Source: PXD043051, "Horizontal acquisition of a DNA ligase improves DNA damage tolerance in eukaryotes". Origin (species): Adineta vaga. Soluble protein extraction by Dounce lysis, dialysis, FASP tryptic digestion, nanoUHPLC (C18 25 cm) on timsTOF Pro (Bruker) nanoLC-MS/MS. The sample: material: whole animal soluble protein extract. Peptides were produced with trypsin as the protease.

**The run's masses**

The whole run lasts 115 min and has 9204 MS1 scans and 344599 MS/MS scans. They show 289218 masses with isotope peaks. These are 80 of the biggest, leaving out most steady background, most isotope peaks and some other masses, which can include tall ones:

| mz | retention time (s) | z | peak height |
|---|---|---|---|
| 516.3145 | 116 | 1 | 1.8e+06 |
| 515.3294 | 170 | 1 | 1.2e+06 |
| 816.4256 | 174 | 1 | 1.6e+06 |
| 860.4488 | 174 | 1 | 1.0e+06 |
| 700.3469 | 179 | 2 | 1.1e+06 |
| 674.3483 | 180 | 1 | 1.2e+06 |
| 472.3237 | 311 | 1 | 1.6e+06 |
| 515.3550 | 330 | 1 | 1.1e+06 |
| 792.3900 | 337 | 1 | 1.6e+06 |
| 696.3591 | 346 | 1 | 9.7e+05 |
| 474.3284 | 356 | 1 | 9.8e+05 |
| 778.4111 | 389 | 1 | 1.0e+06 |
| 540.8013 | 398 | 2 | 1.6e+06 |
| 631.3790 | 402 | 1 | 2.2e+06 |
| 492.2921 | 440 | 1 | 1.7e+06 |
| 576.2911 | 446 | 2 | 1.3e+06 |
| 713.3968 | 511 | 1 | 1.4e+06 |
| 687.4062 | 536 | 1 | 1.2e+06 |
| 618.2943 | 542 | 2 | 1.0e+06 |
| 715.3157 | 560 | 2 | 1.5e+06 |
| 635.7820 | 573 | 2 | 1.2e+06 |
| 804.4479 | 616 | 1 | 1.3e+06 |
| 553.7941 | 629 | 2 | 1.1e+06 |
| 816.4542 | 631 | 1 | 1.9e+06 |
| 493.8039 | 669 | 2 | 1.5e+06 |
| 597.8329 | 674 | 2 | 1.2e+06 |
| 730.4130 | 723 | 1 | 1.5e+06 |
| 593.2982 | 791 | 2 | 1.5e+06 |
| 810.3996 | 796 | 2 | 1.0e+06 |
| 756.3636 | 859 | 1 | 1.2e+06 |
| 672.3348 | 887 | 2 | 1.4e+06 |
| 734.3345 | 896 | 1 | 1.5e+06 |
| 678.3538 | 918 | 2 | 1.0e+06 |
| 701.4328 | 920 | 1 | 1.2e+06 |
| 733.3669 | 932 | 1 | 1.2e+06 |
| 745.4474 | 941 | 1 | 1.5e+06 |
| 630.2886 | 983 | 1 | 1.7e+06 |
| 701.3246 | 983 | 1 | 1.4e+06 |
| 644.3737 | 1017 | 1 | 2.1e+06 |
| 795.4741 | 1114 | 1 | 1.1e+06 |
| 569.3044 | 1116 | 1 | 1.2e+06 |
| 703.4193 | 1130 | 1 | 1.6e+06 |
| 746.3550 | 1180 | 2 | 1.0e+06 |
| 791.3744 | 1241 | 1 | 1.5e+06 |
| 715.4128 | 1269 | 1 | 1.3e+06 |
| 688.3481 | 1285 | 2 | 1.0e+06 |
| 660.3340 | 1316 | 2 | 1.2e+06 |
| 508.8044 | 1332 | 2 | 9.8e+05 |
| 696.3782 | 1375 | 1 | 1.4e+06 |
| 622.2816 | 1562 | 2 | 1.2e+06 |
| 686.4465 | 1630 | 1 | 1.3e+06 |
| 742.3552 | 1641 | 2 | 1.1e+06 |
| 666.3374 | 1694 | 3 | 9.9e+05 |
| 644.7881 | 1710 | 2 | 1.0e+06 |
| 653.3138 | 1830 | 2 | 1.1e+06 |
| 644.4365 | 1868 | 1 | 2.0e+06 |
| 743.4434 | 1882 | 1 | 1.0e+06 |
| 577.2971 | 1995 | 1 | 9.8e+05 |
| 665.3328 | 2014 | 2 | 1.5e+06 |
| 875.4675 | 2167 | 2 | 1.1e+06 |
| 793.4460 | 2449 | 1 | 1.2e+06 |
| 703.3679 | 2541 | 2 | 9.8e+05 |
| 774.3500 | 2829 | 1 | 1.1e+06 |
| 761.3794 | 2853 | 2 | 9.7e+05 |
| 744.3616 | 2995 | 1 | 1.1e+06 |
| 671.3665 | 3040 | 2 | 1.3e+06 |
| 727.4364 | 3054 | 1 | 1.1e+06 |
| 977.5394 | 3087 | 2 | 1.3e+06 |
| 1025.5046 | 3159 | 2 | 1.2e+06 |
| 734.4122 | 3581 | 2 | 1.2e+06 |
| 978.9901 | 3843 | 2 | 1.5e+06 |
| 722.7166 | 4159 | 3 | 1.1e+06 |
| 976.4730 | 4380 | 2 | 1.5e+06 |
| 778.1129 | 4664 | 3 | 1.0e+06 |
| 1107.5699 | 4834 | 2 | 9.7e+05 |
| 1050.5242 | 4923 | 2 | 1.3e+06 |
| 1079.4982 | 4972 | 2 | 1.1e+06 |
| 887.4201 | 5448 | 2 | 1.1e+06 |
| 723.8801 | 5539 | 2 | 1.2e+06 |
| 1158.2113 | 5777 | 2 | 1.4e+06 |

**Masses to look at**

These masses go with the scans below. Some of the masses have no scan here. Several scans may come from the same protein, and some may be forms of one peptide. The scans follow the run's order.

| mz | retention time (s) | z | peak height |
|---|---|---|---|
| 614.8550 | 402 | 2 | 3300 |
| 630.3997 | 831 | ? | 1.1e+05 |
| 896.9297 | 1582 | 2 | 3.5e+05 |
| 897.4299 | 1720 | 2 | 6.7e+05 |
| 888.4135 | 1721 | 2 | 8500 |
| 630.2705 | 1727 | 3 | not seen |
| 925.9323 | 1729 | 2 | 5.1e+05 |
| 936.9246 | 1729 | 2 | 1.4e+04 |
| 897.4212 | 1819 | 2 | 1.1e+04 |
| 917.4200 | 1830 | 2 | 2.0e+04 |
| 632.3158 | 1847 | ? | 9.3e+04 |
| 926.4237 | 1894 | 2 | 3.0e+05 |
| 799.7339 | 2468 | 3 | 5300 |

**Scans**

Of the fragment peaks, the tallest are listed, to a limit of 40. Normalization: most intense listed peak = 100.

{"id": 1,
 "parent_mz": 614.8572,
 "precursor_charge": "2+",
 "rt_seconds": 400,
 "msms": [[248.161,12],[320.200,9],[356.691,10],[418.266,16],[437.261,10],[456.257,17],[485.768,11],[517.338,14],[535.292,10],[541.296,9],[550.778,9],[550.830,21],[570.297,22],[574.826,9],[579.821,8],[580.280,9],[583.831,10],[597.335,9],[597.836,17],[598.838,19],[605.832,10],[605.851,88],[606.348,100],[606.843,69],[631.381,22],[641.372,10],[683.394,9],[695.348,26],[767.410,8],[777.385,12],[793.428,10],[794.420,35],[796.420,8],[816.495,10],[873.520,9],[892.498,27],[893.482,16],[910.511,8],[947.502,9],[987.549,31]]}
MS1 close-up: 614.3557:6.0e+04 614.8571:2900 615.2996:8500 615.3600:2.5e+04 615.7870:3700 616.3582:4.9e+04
Likeliest peptide: QINGK[Carbamidomethyl]NVVATK [0.90]
Source protein: CSD domain-containing protein (EDS130_LOCUS7285, A0A813WA55, Adineta ricciae)
Peak identities: 248.161: y2 | 356.691: b6++ | 418.266: y4 | 437.261: y8++ | 456.257: internal GK[Carbamidomethyl]NV | 485.768: y9-NH3++ | 517.338: y5 | 550.830: y10++ | 605.851: prec-H2O++ | 606.348: prec-NH3++ | 631.381: y6 | 695.348: b6-NH3 | 793.428: b7-H2O | 794.420: b7-NH3 | 816.495: y7 | 873.520: y8 | 892.498: b8-H2O | 893.482: b8-NH3 | 910.511: b8 | 987.549: y9

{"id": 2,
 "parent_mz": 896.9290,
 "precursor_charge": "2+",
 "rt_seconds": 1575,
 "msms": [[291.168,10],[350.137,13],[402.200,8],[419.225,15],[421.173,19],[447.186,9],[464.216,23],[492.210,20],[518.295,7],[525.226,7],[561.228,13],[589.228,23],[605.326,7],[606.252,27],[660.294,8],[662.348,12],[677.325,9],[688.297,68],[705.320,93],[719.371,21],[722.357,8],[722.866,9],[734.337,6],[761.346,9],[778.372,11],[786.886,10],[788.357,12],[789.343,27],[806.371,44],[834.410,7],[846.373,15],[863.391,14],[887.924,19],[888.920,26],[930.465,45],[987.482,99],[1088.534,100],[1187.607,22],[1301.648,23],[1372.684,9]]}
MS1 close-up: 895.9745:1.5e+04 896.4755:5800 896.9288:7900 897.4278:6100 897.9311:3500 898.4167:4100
Likeliest peptide: GYEAANVTGPNGGSVQGSK [0.99]
Source protein: a variant or close relative of CSD domain-containing protein (EDS130_LOCUS7285, A0A813WA55, Adineta ricciae)
Peak identities: 291.168: y3 | 350.137: b3 | 402.200: y4-NH3 | 419.225: y4 | 421.173: b4 | 464.216: a5 | 492.210: b5 | 518.295: y5 | 589.228: b6-NH3 | 605.326: y6 | 606.252: b6 | 662.348: y7 | 677.325: a7 | 688.297: b7-NH3 | 705.320: b7 | 719.371: y8 | 778.372: y17-NH3++ | 786.886: y17++ | 788.357: b8-H2O | 789.343: b8-NH3 | 806.371: b8 | 863.391: b9 | 887.924: prec-H2O++ | 930.465: y10 | 987.482: y11 | 1088.534: y12 | 1187.607: y13 | 1301.648: y14 | 1372.684: y15

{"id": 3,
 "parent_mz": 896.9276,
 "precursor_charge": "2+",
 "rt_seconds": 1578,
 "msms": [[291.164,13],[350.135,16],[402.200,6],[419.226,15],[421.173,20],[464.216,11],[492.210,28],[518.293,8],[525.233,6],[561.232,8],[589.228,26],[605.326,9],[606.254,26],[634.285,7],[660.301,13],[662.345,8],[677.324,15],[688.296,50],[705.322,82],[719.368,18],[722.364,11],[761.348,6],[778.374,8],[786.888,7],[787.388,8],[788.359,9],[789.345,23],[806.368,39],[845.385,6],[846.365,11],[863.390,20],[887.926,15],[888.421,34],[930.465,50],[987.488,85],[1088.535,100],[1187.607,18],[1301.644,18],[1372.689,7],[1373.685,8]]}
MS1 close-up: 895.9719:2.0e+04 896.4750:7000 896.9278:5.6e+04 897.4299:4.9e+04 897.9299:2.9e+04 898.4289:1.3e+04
Same precursor as scan 2 and at about the same time. Recurring here: that scan's y8, y10, y11, y12, y13, y14, y15 and y17++.
Likeliest peptide: GYEAANVTGPNGGSVQGSK [0.99]
Source protein: a variant or close relative of CSD domain-containing protein (EDS130_LOCUS7285, A0A813WA55, Adineta ricciae)
Peak identities: 291.164: y3 | 350.135: b3 | 402.200: y4-NH3 | 419.226: y4 | 421.173: b4 | 464.216: a5 | 492.210: b5 | 518.293: y5 | 589.228: b6-NH3 | 605.326: y6 | 606.254: b6 | 662.345: y7 | 677.324: a7 | 688.296: b7-NH3 | 705.322: b7 | 719.368: y8 | 722.364: y16++ | 778.374: y17-NH3++ | 786.888: y17++ | 787.388: y17++ isotope | 788.359: b8-H2O | 789.345: b8-NH3 | 806.368: b8 | 845.385: b9-H2O | 846.365: b9-NH3 | 863.390: b9 | 887.926: prec-H2O++ | 888.421: prec-NH3++ | 930.465: y10 | 987.488: y11 | 1088.535: y12 | 1187.607: y13 | 1301.644: y14 | 1372.689: y15 | 1373.685: y15 isotope

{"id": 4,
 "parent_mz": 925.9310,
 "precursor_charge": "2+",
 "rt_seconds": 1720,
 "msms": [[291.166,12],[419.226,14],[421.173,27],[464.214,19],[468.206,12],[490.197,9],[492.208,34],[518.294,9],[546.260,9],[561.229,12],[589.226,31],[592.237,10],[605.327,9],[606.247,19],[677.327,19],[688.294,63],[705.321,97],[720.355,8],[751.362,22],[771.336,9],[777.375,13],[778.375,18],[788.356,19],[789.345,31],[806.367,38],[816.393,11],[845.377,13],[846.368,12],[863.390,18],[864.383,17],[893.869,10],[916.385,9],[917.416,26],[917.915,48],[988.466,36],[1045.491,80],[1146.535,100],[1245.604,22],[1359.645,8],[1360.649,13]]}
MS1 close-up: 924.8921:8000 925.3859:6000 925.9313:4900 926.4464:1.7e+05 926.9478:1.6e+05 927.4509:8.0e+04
Likeliest peptide: GYEAANVTGPNGDSVQGSK [0.99]
Source protein: a variant or close relative of CSD domain-containing protein (EDS130_LOCUS7285, A0A813WA55, Adineta ricciae)
Peak identities: 291.166: y3 | 419.226: y4 | 421.173: b4 | 464.214: a5 | 492.208: b5 | 518.294: y5 | 589.226: b6-NH3 | 605.327: y6 | 606.247: b6 | 677.327: a7 | 688.294: b7-NH3 | 705.321: b7 | 720.355: y7 | 751.362: y16++ | 777.375: y8 | 778.375: a8 | 788.356: b8-H2O | 789.345: b8-NH3 | 806.367: b8 | 845.377: b9-H2O | 846.368: b9-NH3 | 863.390: b9 | 917.416: prec-NH3++ | 917.915: prec-NH3++ isotope | 988.466: y10 | 1045.491: y11 | 1146.535: y12 | 1245.604: y13 | 1359.645: y14 | 1360.649: y14 isotope

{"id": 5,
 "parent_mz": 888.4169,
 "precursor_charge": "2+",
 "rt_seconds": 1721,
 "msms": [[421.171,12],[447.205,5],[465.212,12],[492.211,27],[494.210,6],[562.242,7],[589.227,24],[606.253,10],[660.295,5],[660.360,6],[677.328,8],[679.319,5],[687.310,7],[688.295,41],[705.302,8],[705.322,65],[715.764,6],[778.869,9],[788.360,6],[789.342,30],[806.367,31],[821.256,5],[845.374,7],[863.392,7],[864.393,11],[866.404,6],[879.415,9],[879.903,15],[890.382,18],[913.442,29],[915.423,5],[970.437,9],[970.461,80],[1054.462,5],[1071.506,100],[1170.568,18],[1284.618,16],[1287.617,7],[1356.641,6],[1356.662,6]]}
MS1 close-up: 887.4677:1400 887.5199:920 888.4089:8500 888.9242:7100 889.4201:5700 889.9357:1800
Likeliest peptide: GYEAANVTGPN[Ammonia-loss]GGSVQGSK [0.20]; else GYEAANVTGPNGGSVQ[Ammonia-loss]GSK [0.15]
Source protein: a variant or close relative of CSD domain-containing protein (EDS130_LOCUS7285, A0A813WA55, Adineta ricciae), if the peptide is right
Peak identities for the leading candidate: 421.171: b4 | 492.211: b5 | 589.227: b6-NH3 | 606.253: b6 | 677.328: a7 | 687.310: b7-H2O | 688.295: b7-NH3 | 705.322: b7 | 788.360: b8-H2O | 789.342: b8-NH3 | 806.367: b8 | 845.374: b9-H2O | 863.392: b9 | 879.415: prec-H2O++ | 879.903: prec-NH3++ | 913.442: y10 | 970.461: y11 | 1071.506: y12 | 1170.568: y13 | 1284.618: y14

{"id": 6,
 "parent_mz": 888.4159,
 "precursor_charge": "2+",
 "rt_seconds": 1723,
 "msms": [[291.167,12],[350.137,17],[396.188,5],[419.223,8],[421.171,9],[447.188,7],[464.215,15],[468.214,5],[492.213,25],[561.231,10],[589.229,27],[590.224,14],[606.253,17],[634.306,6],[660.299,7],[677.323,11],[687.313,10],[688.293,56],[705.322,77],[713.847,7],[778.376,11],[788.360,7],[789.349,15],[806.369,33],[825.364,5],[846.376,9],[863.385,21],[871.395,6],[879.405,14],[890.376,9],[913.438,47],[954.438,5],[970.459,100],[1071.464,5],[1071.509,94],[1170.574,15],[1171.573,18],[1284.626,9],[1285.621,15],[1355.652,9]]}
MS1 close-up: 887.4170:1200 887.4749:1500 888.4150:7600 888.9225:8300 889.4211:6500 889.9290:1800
Compared with scan 3, the neutral mass is about 17.02 Da lighter. Recurring here: that scan's b4, b5, b6, b7, b8, b9, y3 and y4. Moved by the same mass: scan 3's y10 to 913.438, y11 to 970.459, y12 to 1071.509, y13 to 1170.574, y14 to 1284.626.
Likeliest peptide: GYEAANVTGPN[Ammonia-loss]GGSVQGSK [0.60]; else GYEAANVTGPNGGSVQ[Ammonia-loss]GSK [0.05]
Source protein: a variant or close relative of CSD domain-containing protein (EDS130_LOCUS7285, A0A813WA55, Adineta ricciae), if the peptide is right
Peak identities for the leading candidate: 291.167: y3 | 350.137: b3 | 419.223: y4 | 421.171: b4 | 464.215: a5 | 492.213: b5 | 589.229: b6-NH3 | 606.253: b6 | 634.306: y14-NH3++ | 677.323: a7 | 687.313: b7-H2O | 688.293: b7-NH3 | 705.322: b7 | 713.847: y16++ | 778.376: y17++ | 788.360: b8-H2O | 789.349: b8-NH3 | 806.369: b8 | 846.376: b9-NH3 | 863.385: b9 | 879.405: prec-H2O++ | 913.438: y10 | 970.459: y11 | 1071.509: y12 | 1170.574: y13 | 1171.573: y13 isotope | 1284.626: y14 | 1355.652: y15

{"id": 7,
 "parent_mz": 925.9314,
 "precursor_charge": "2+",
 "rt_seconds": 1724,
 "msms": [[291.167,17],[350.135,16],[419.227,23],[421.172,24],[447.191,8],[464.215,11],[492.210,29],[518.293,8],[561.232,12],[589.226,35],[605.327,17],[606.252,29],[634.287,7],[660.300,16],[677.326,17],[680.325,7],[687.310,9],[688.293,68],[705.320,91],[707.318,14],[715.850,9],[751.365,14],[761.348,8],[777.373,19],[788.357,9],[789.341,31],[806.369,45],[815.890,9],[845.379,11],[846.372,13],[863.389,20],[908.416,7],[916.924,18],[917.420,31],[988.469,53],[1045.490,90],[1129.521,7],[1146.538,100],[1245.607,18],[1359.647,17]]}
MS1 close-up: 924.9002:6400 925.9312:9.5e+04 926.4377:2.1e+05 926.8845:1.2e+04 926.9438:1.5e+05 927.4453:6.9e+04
Same precursor as scan 4 and at about the same time. The peaks in common include that scan's y6, y8, y10, y11, y12, y13, y14 and y16++.
Likeliest peptide: GYEAANVTGPNGDSVQGSK [0.99]
Source protein: a variant or close relative of CSD domain-containing protein (EDS130_LOCUS7285, A0A813WA55, Adineta ricciae)
Peak identities: 291.167: y3 | 350.135: b3 | 419.227: y4 | 421.172: b4 | 464.215: a5 | 492.210: b5 | 518.293: y5 | 589.226: b6-NH3 | 605.327: y6 | 606.252: b6 | 677.326: a7 | 680.325: y14++ | 687.310: b7-H2O | 688.293: b7-NH3 | 705.320: b7 | 715.850: y15++ | 751.365: y16++ | 777.373: y8 | 788.357: b8-H2O | 789.341: b8-NH3 | 806.369: b8 | 815.890: y17++ | 845.379: b9-H2O | 863.389: b9 | 916.924: prec-H2O++ | 917.420: prec-NH3++ | 988.469: y10 | 1045.490: y11 | 1129.521: y12-NH3 | 1146.538: y12 | 1245.607: y13 | 1359.647: y14

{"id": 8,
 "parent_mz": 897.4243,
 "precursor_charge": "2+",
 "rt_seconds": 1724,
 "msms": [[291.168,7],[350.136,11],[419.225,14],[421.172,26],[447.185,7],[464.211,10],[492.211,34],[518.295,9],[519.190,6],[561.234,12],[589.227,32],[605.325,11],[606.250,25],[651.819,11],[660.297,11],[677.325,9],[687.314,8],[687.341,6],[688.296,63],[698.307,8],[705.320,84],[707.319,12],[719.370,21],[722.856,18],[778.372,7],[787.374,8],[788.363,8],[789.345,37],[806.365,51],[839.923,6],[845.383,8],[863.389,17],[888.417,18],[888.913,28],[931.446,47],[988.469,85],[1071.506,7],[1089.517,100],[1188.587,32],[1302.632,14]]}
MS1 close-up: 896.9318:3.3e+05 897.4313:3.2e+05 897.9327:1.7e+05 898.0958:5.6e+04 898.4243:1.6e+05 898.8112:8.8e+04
Against scan 2, this peptide measures about 0.99 Da heavier. The peaks in common include that scan's b7, b8, b9, y3, y4, y5, y6 and y8. Shifted by that mass: scan 2's y10 to 931.446, y11 to 988.469, y12 to 1089.517, y13 to 1188.587, y14 to 1302.632.
Likeliest peptide: GYEAANVTGPN[Deamidated]GGSVQGSK [0.98]
Source protein: a variant or close relative of CSD domain-containing protein (EDS130_LOCUS7285, A0A813WA55, Adineta ricciae)
Peak identities: 291.168: y3 | 350.136: b3 | 419.225: y4 | 421.172: b4 | 464.211: a5 | 492.211: b5 | 518.295: y5 | 589.227: b6-NH3 | 605.325: y6 | 606.250: b6 | 651.819: y14++ | 677.325: a7 | 687.314: b7-H2O | 687.341: y15++ | 688.296: b7-NH3 | 705.320: b7 | 719.370: y8 | 722.856: y16++ | 778.372: y17-H2O++ | 787.374: y17++ | 788.363: b8-H2O | 789.345: b8-NH3 | 806.365: b8 | 845.383: b9-H2O | 863.389: b9 | 888.417: prec-H2O++ | 888.913: prec-NH3++ | 931.446: y10 | 988.469: y11 | 1071.506: y12-H2O | 1089.517: y12 | 1188.587: y13 | 1302.632: y14

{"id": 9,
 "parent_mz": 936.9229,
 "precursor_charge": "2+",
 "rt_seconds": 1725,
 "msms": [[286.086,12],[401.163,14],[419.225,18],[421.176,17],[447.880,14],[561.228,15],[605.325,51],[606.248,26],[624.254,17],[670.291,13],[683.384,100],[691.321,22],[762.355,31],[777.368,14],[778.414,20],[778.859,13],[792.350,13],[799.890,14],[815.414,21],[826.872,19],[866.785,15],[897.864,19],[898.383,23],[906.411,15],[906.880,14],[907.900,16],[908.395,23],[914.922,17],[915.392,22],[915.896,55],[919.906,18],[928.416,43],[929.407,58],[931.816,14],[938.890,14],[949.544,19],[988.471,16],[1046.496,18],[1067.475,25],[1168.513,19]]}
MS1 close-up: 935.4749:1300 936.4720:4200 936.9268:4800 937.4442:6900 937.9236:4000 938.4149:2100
Likeliest peptide: none found

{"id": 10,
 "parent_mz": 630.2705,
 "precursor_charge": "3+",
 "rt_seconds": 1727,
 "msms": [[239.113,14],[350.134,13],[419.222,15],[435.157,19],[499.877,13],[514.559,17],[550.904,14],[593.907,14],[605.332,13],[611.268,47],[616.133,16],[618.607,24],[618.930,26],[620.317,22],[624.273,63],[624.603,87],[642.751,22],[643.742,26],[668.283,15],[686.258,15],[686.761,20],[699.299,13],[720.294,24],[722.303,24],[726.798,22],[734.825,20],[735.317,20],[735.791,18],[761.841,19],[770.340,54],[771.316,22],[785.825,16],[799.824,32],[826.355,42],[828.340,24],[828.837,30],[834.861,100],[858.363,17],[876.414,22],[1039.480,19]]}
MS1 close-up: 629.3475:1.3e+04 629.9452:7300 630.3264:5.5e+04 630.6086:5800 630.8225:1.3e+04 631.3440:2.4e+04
Likeliest peptide: GYEAANVTGPNGDSVQGSK, carrying a calcium ion in place of two protons (+37.947 Da) at an undetermined site [0.40]
Source protein: a variant or close relative of CSD domain-containing protein (EDS130_LOCUS7285, A0A813WA55, Adineta ricciae), if the peptide is right
Peak identities: 350.134: b3 | 419.222: y4 | 605.332: y6 | 611.268: y18+++ | 624.273: prec-H2O+++ | 624.603: prec-NH3+++ | 699.299: y14++ | 734.825: y15++ | 761.841: y16-NH3++ | 770.340: y16++ | 826.355: y17-NH3++ | 834.861: y17++

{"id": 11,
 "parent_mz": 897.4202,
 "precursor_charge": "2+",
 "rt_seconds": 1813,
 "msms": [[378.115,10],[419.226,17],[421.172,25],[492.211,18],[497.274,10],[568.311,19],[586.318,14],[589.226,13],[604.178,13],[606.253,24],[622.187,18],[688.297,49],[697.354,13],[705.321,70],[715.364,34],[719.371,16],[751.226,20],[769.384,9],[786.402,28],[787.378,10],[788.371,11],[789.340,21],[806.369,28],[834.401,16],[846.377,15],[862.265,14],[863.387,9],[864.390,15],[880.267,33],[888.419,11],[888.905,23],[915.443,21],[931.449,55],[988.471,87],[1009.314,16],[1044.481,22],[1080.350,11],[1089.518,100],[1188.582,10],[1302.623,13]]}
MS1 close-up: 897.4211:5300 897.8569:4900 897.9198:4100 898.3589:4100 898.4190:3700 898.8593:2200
Same precursor as scan 8. Shared peaks include that scan's y4, y8, y10, y11, y12, y13, y14 and y17++.
Likeliest peptide: GYEAANVTGPN[Deamidated]GGSVQGSK [0.98]
Source protein: a variant or close relative of CSD domain-containing protein (EDS130_LOCUS7285, A0A813WA55, Adineta ricciae)
Peak identities: 419.226: y4 | 421.172: b4 | 492.211: b5 | 589.226: b6-NH3 | 606.253: b6 | 688.297: b7-NH3 | 705.321: b7 | 719.371: y8 | 787.378: y17++ | 789.340: b8-NH3 | 806.369: b8 | 834.401: y9 | 863.387: b9 | 888.419: prec-H2O++ | 888.905: prec-NH3++ | 931.449: y10 | 988.471: y11 | 1089.518: y12 | 1188.582: y13 | 1302.623: y14

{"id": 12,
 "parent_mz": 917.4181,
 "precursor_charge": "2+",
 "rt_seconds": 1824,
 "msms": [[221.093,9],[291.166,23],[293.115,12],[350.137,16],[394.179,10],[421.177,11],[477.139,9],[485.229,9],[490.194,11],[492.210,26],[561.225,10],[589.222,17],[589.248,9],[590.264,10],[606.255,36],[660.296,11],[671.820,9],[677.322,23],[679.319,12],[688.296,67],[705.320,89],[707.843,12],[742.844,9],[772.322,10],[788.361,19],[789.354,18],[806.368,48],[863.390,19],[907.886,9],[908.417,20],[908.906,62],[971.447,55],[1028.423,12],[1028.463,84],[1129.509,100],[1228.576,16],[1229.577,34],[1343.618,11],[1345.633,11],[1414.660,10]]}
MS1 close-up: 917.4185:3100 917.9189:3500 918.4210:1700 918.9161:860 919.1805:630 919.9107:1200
Likeliest peptide: GYEAANVTGPN[Ammonia-loss]GDSVQGSK [0.40]; else GYEAANVTGPNGDSVQ[Ammonia-loss]GSK [0.30]
Source protein: a variant or close relative of CSD domain-containing protein (EDS130_LOCUS7285, A0A813WA55, Adineta ricciae), if the peptide is right
Peak identities for the leading candidate: 221.093: b2 | 291.166: y3 | 293.115: internal YE | 350.137: b3 | 421.177: b4 | 492.210: b5 | 589.222: b6-NH3 | 606.255: b6 | 671.820: y14++ | 677.322: a7 | 688.296: b7-NH3 | 705.320: b7 | 742.844: y16++ | 788.361: b8-H2O | 789.354: b8-NH3 | 806.368: b8 | 863.390: b9 | 908.417: prec-H2O++ | 908.906: prec-NH3++ | 971.447: y10 | 1028.463: y11 | 1129.509: y12 | 1228.576: y13

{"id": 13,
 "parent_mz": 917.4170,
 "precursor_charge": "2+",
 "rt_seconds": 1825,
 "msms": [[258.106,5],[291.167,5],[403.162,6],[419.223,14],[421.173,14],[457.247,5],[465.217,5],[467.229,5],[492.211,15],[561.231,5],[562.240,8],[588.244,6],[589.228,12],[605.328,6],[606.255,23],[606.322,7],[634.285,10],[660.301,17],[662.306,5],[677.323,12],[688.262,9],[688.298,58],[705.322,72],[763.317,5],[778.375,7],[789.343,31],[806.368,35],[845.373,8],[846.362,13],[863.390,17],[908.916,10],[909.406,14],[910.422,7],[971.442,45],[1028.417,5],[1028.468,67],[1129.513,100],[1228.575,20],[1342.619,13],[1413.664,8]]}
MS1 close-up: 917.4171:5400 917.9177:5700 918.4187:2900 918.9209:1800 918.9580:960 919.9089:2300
Compared with scan 4, this peptide measures about 17.03 Da lighter. The peaks in common include scan 4's b5, b6, b7, b8, b9, y3, y4 and y6. Moved by the same mass: scan 4's y10 to 971.442, y11 to 1028.468, y12 to 1129.513, y13 to 1228.575, y14 to 1342.619.
Likeliest peptide: GYEAANVTGPN[Ammonia-loss]GDSVQGSK [0.70]
Source protein: a variant or close relative of CSD domain-containing protein (EDS130_LOCUS7285, A0A813WA55, Adineta ricciae), if the peptide is right
Peak identities: 291.167: y3 | 403.162: b4-H2O | 419.223: y4 | 421.173: b4 | 492.211: b5 | 588.244: b6-H2O | 589.228: b6-NH3 | 605.328: y6 | 606.255: b6 | 677.323: a7 | 688.298: b7-NH3 | 705.322: b7 | 778.375: a8 | 789.343: b8-NH3 | 806.368: b8 | 845.373: b9-H2O | 846.362: b9-NH3 | 863.390: b9 | 971.442: y10 | 1028.468: y11 | 1129.513: y12 | 1228.575: y13 | 1342.619: y14 | 1413.664: y15

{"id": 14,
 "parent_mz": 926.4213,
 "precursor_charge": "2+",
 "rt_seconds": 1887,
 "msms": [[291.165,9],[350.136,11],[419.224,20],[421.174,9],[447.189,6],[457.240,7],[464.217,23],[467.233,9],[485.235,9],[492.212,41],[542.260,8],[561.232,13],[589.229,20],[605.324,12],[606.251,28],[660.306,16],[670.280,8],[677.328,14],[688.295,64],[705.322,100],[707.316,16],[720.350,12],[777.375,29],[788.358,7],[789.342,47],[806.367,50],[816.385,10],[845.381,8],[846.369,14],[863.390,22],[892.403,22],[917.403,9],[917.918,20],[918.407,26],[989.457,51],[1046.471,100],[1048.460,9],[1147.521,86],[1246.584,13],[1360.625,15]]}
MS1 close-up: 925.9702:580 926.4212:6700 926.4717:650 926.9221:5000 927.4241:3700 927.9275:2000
Against scan 7, this peptide measures about 0.98 Da heavier. Recurring here: scan 7's b6, b7, b8, b9, y3, y4, y6 and y8. Shifted by that mass: scan 7's y10 to 989.457, y11 to 1046.471, y12 to 1147.521, y13 to 1246.584, y14 to 1360.625.
Likeliest peptide: GYEAANVTGPN[Deamidated]GDSVQGSK [0.99]
Source protein: a variant or close relative of CSD domain-containing protein (EDS130_LOCUS7285, A0A813WA55, Adineta ricciae)
Peak identities: 291.165: y3 | 350.136: b3 | 419.224: y4 | 421.174: b4 | 464.217: a5 | 492.212: b5 | 589.229: b6-NH3 | 605.324: y6 | 606.251: b6 | 677.328: a7 | 688.295: b7-NH3 | 705.322: b7 | 720.350: y7 | 777.375: y8 | 788.358: b8-H2O | 789.342: b8-NH3 | 806.367: b8 | 816.385: y17++ | 845.381: b9-H2O | 846.369: b9-NH3 | 863.390: b9 | 892.403: y9 | 917.403: prec-H2O++ | 917.918: prec-NH3++ | 989.457: y10 | 1046.471: y11 | 1147.521: y12 | 1246.584: y13 | 1360.625: y14

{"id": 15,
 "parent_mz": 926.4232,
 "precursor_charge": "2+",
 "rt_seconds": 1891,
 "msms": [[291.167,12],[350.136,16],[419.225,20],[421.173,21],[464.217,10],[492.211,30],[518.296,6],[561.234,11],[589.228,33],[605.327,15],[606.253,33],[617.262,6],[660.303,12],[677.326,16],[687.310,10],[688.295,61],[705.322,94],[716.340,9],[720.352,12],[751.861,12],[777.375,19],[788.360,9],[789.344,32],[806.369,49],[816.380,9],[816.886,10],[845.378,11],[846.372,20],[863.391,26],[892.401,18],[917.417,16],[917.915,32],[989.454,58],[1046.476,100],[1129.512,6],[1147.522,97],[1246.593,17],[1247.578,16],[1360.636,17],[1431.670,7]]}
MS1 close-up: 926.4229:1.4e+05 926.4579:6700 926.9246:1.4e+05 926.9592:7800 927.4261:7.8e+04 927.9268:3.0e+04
Same precursor as scan 14 and at about the same time. The peaks in common include scan 14's y8, y9, y10, y11, y12, y13, y14 and y17++.
Likeliest peptide: GYEAANVTGPN[Deamidated]GDSVQGSK [0.99]
Source protein: a variant or close relative of CSD domain-containing protein (EDS130_LOCUS7285, A0A813WA55, Adineta ricciae)
Peak identities: 291.167: y3 | 350.136: b3 | 419.225: y4 | 421.173: b4 | 464.217: a5 | 492.211: b5 | 518.296: y5 | 589.228: b6-NH3 | 605.327: y6 | 606.253: b6 | 677.326: a7 | 687.310: b7-H2O | 688.295: b7-NH3 | 705.322: b7 | 716.340: y15++ | 720.352: y7 | 751.861: y16++ | 777.375: y8 | 788.360: b8-H2O | 789.344: b8-NH3 | 806.369: b8 | 816.380: y17++ | 816.886: y17++ isotope | 845.378: b9-H2O | 846.372: b9-NH3 | 863.391: b9 | 892.401: y9 | 917.417: prec-H2O++ | 917.915: prec-NH3++ | 989.454: y10 | 1046.476: y11 | 1129.512: y12-H2O | 1147.522: y12 | 1246.593: y13 | 1360.636: y14 | 1431.670: y15

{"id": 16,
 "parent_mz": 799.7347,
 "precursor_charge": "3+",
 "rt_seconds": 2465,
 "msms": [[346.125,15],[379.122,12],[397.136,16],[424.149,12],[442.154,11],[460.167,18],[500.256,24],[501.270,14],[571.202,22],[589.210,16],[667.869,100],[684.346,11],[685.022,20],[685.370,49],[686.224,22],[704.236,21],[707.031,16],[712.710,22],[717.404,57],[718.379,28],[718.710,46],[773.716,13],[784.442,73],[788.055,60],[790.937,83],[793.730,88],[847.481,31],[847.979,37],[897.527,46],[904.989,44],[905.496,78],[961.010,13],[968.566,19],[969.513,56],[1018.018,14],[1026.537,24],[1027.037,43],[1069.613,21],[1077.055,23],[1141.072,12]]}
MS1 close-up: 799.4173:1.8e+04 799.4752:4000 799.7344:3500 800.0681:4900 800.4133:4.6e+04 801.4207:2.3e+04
Likeliest peptide: EDTNEDIFVHQTAIVK[Carbamidomethyl]NNPR [0.90]
Source protein: a variant or close relative of CSD domain-containing protein (EDS130_LOCUS7285, A0A813WA55, Adineta ricciae)
Peak identities: 346.125: b3 | 442.154: b4-H2O | 460.167: b4 | 500.256: y4 | 571.202: b5-H2O | 589.210: b5 | 667.869: y11++ | 685.370: y5 | 686.224: b6-H2O | 704.236: b6 | 717.404: y12++ | 718.379: y18+++ | 718.710: y18+++ isotope | 784.442: y6 | 790.937: y13++ | 793.730: prec-H2O+++ | 847.481: y14++ | 847.979: y14++ isotope | 897.527: y7 | 904.989: y15++ | 905.496: y15++ isotope | 968.566: y8 | 969.513: y16++ | 1018.018: y17-NH3++ | 1026.537: y17++ | 1027.037: y17++ isotope | 1069.613: y9 | 1077.055: y18++

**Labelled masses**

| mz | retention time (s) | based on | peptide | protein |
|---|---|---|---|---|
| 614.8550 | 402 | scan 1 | QINGK[Carbamidomethyl]NVVATK | CSD domain-containing protein (A0A813WA55) |
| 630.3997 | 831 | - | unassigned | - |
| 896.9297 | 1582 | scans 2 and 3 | GYEAANVTGPNGGSVQGSK | a variant or close relative of CSD domain-containing protein (A0A813WA55) |
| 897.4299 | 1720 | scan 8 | GYEAANVTGPN[Deamidated]GGSVQGSK | a variant or close relative of CSD domain-containing protein (A0A813WA55) |
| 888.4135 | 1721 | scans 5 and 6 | GYEAANVTGPN[Ammonia-loss]GGSVQGSK (uncertain) | a variant or close relative of CSD domain-containing protein (A0A813WA55), if the peptide is right |
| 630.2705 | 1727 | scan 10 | GYEAANVTGPNGDSVQGSK, carrying a calcium ion in place of two protons (+37.947 Da) at an undetermined site (only a guess) | a variant or close relative of CSD domain-containing protein (A0A813WA55), if the peptide is right |
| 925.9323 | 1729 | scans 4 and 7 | GYEAANVTGPNGDSVQGSK | a variant or close relative of CSD domain-containing protein (A0A813WA55) |
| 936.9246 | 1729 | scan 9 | unassigned | - |
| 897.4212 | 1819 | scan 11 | GYEAANVTGPN[Deamidated]GGSVQGSK | a variant or close relative of CSD domain-containing protein (A0A813WA55) |
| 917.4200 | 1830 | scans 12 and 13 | GYEAANVTGPN[Ammonia-loss]GDSVQGSK (uncertain) | a variant or close relative of CSD domain-containing protein (A0A813WA55), if the peptide is right |
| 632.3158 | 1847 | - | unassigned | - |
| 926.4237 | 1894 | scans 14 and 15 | GYEAANVTGPN[Deamidated]GDSVQGSK | a variant or close relative of CSD domain-containing protein (A0A813WA55) |
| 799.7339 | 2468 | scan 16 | EDTNEDIFVHQTAIVK[Carbamidomethyl]NNPR | a variant or close relative of CSD domain-containing protein (A0A813WA55) |

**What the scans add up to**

- Scans 1, 2, 3, 4, 7, 8, 11, 14, 15 and 16: 4 peptides of CSD domain-containing protein (EDS130_LOCUS7285, A0A813WA55, Adineta ricciae) or of its close relatives. Scans 5, 6, 10, 12 and 13 may belong here too.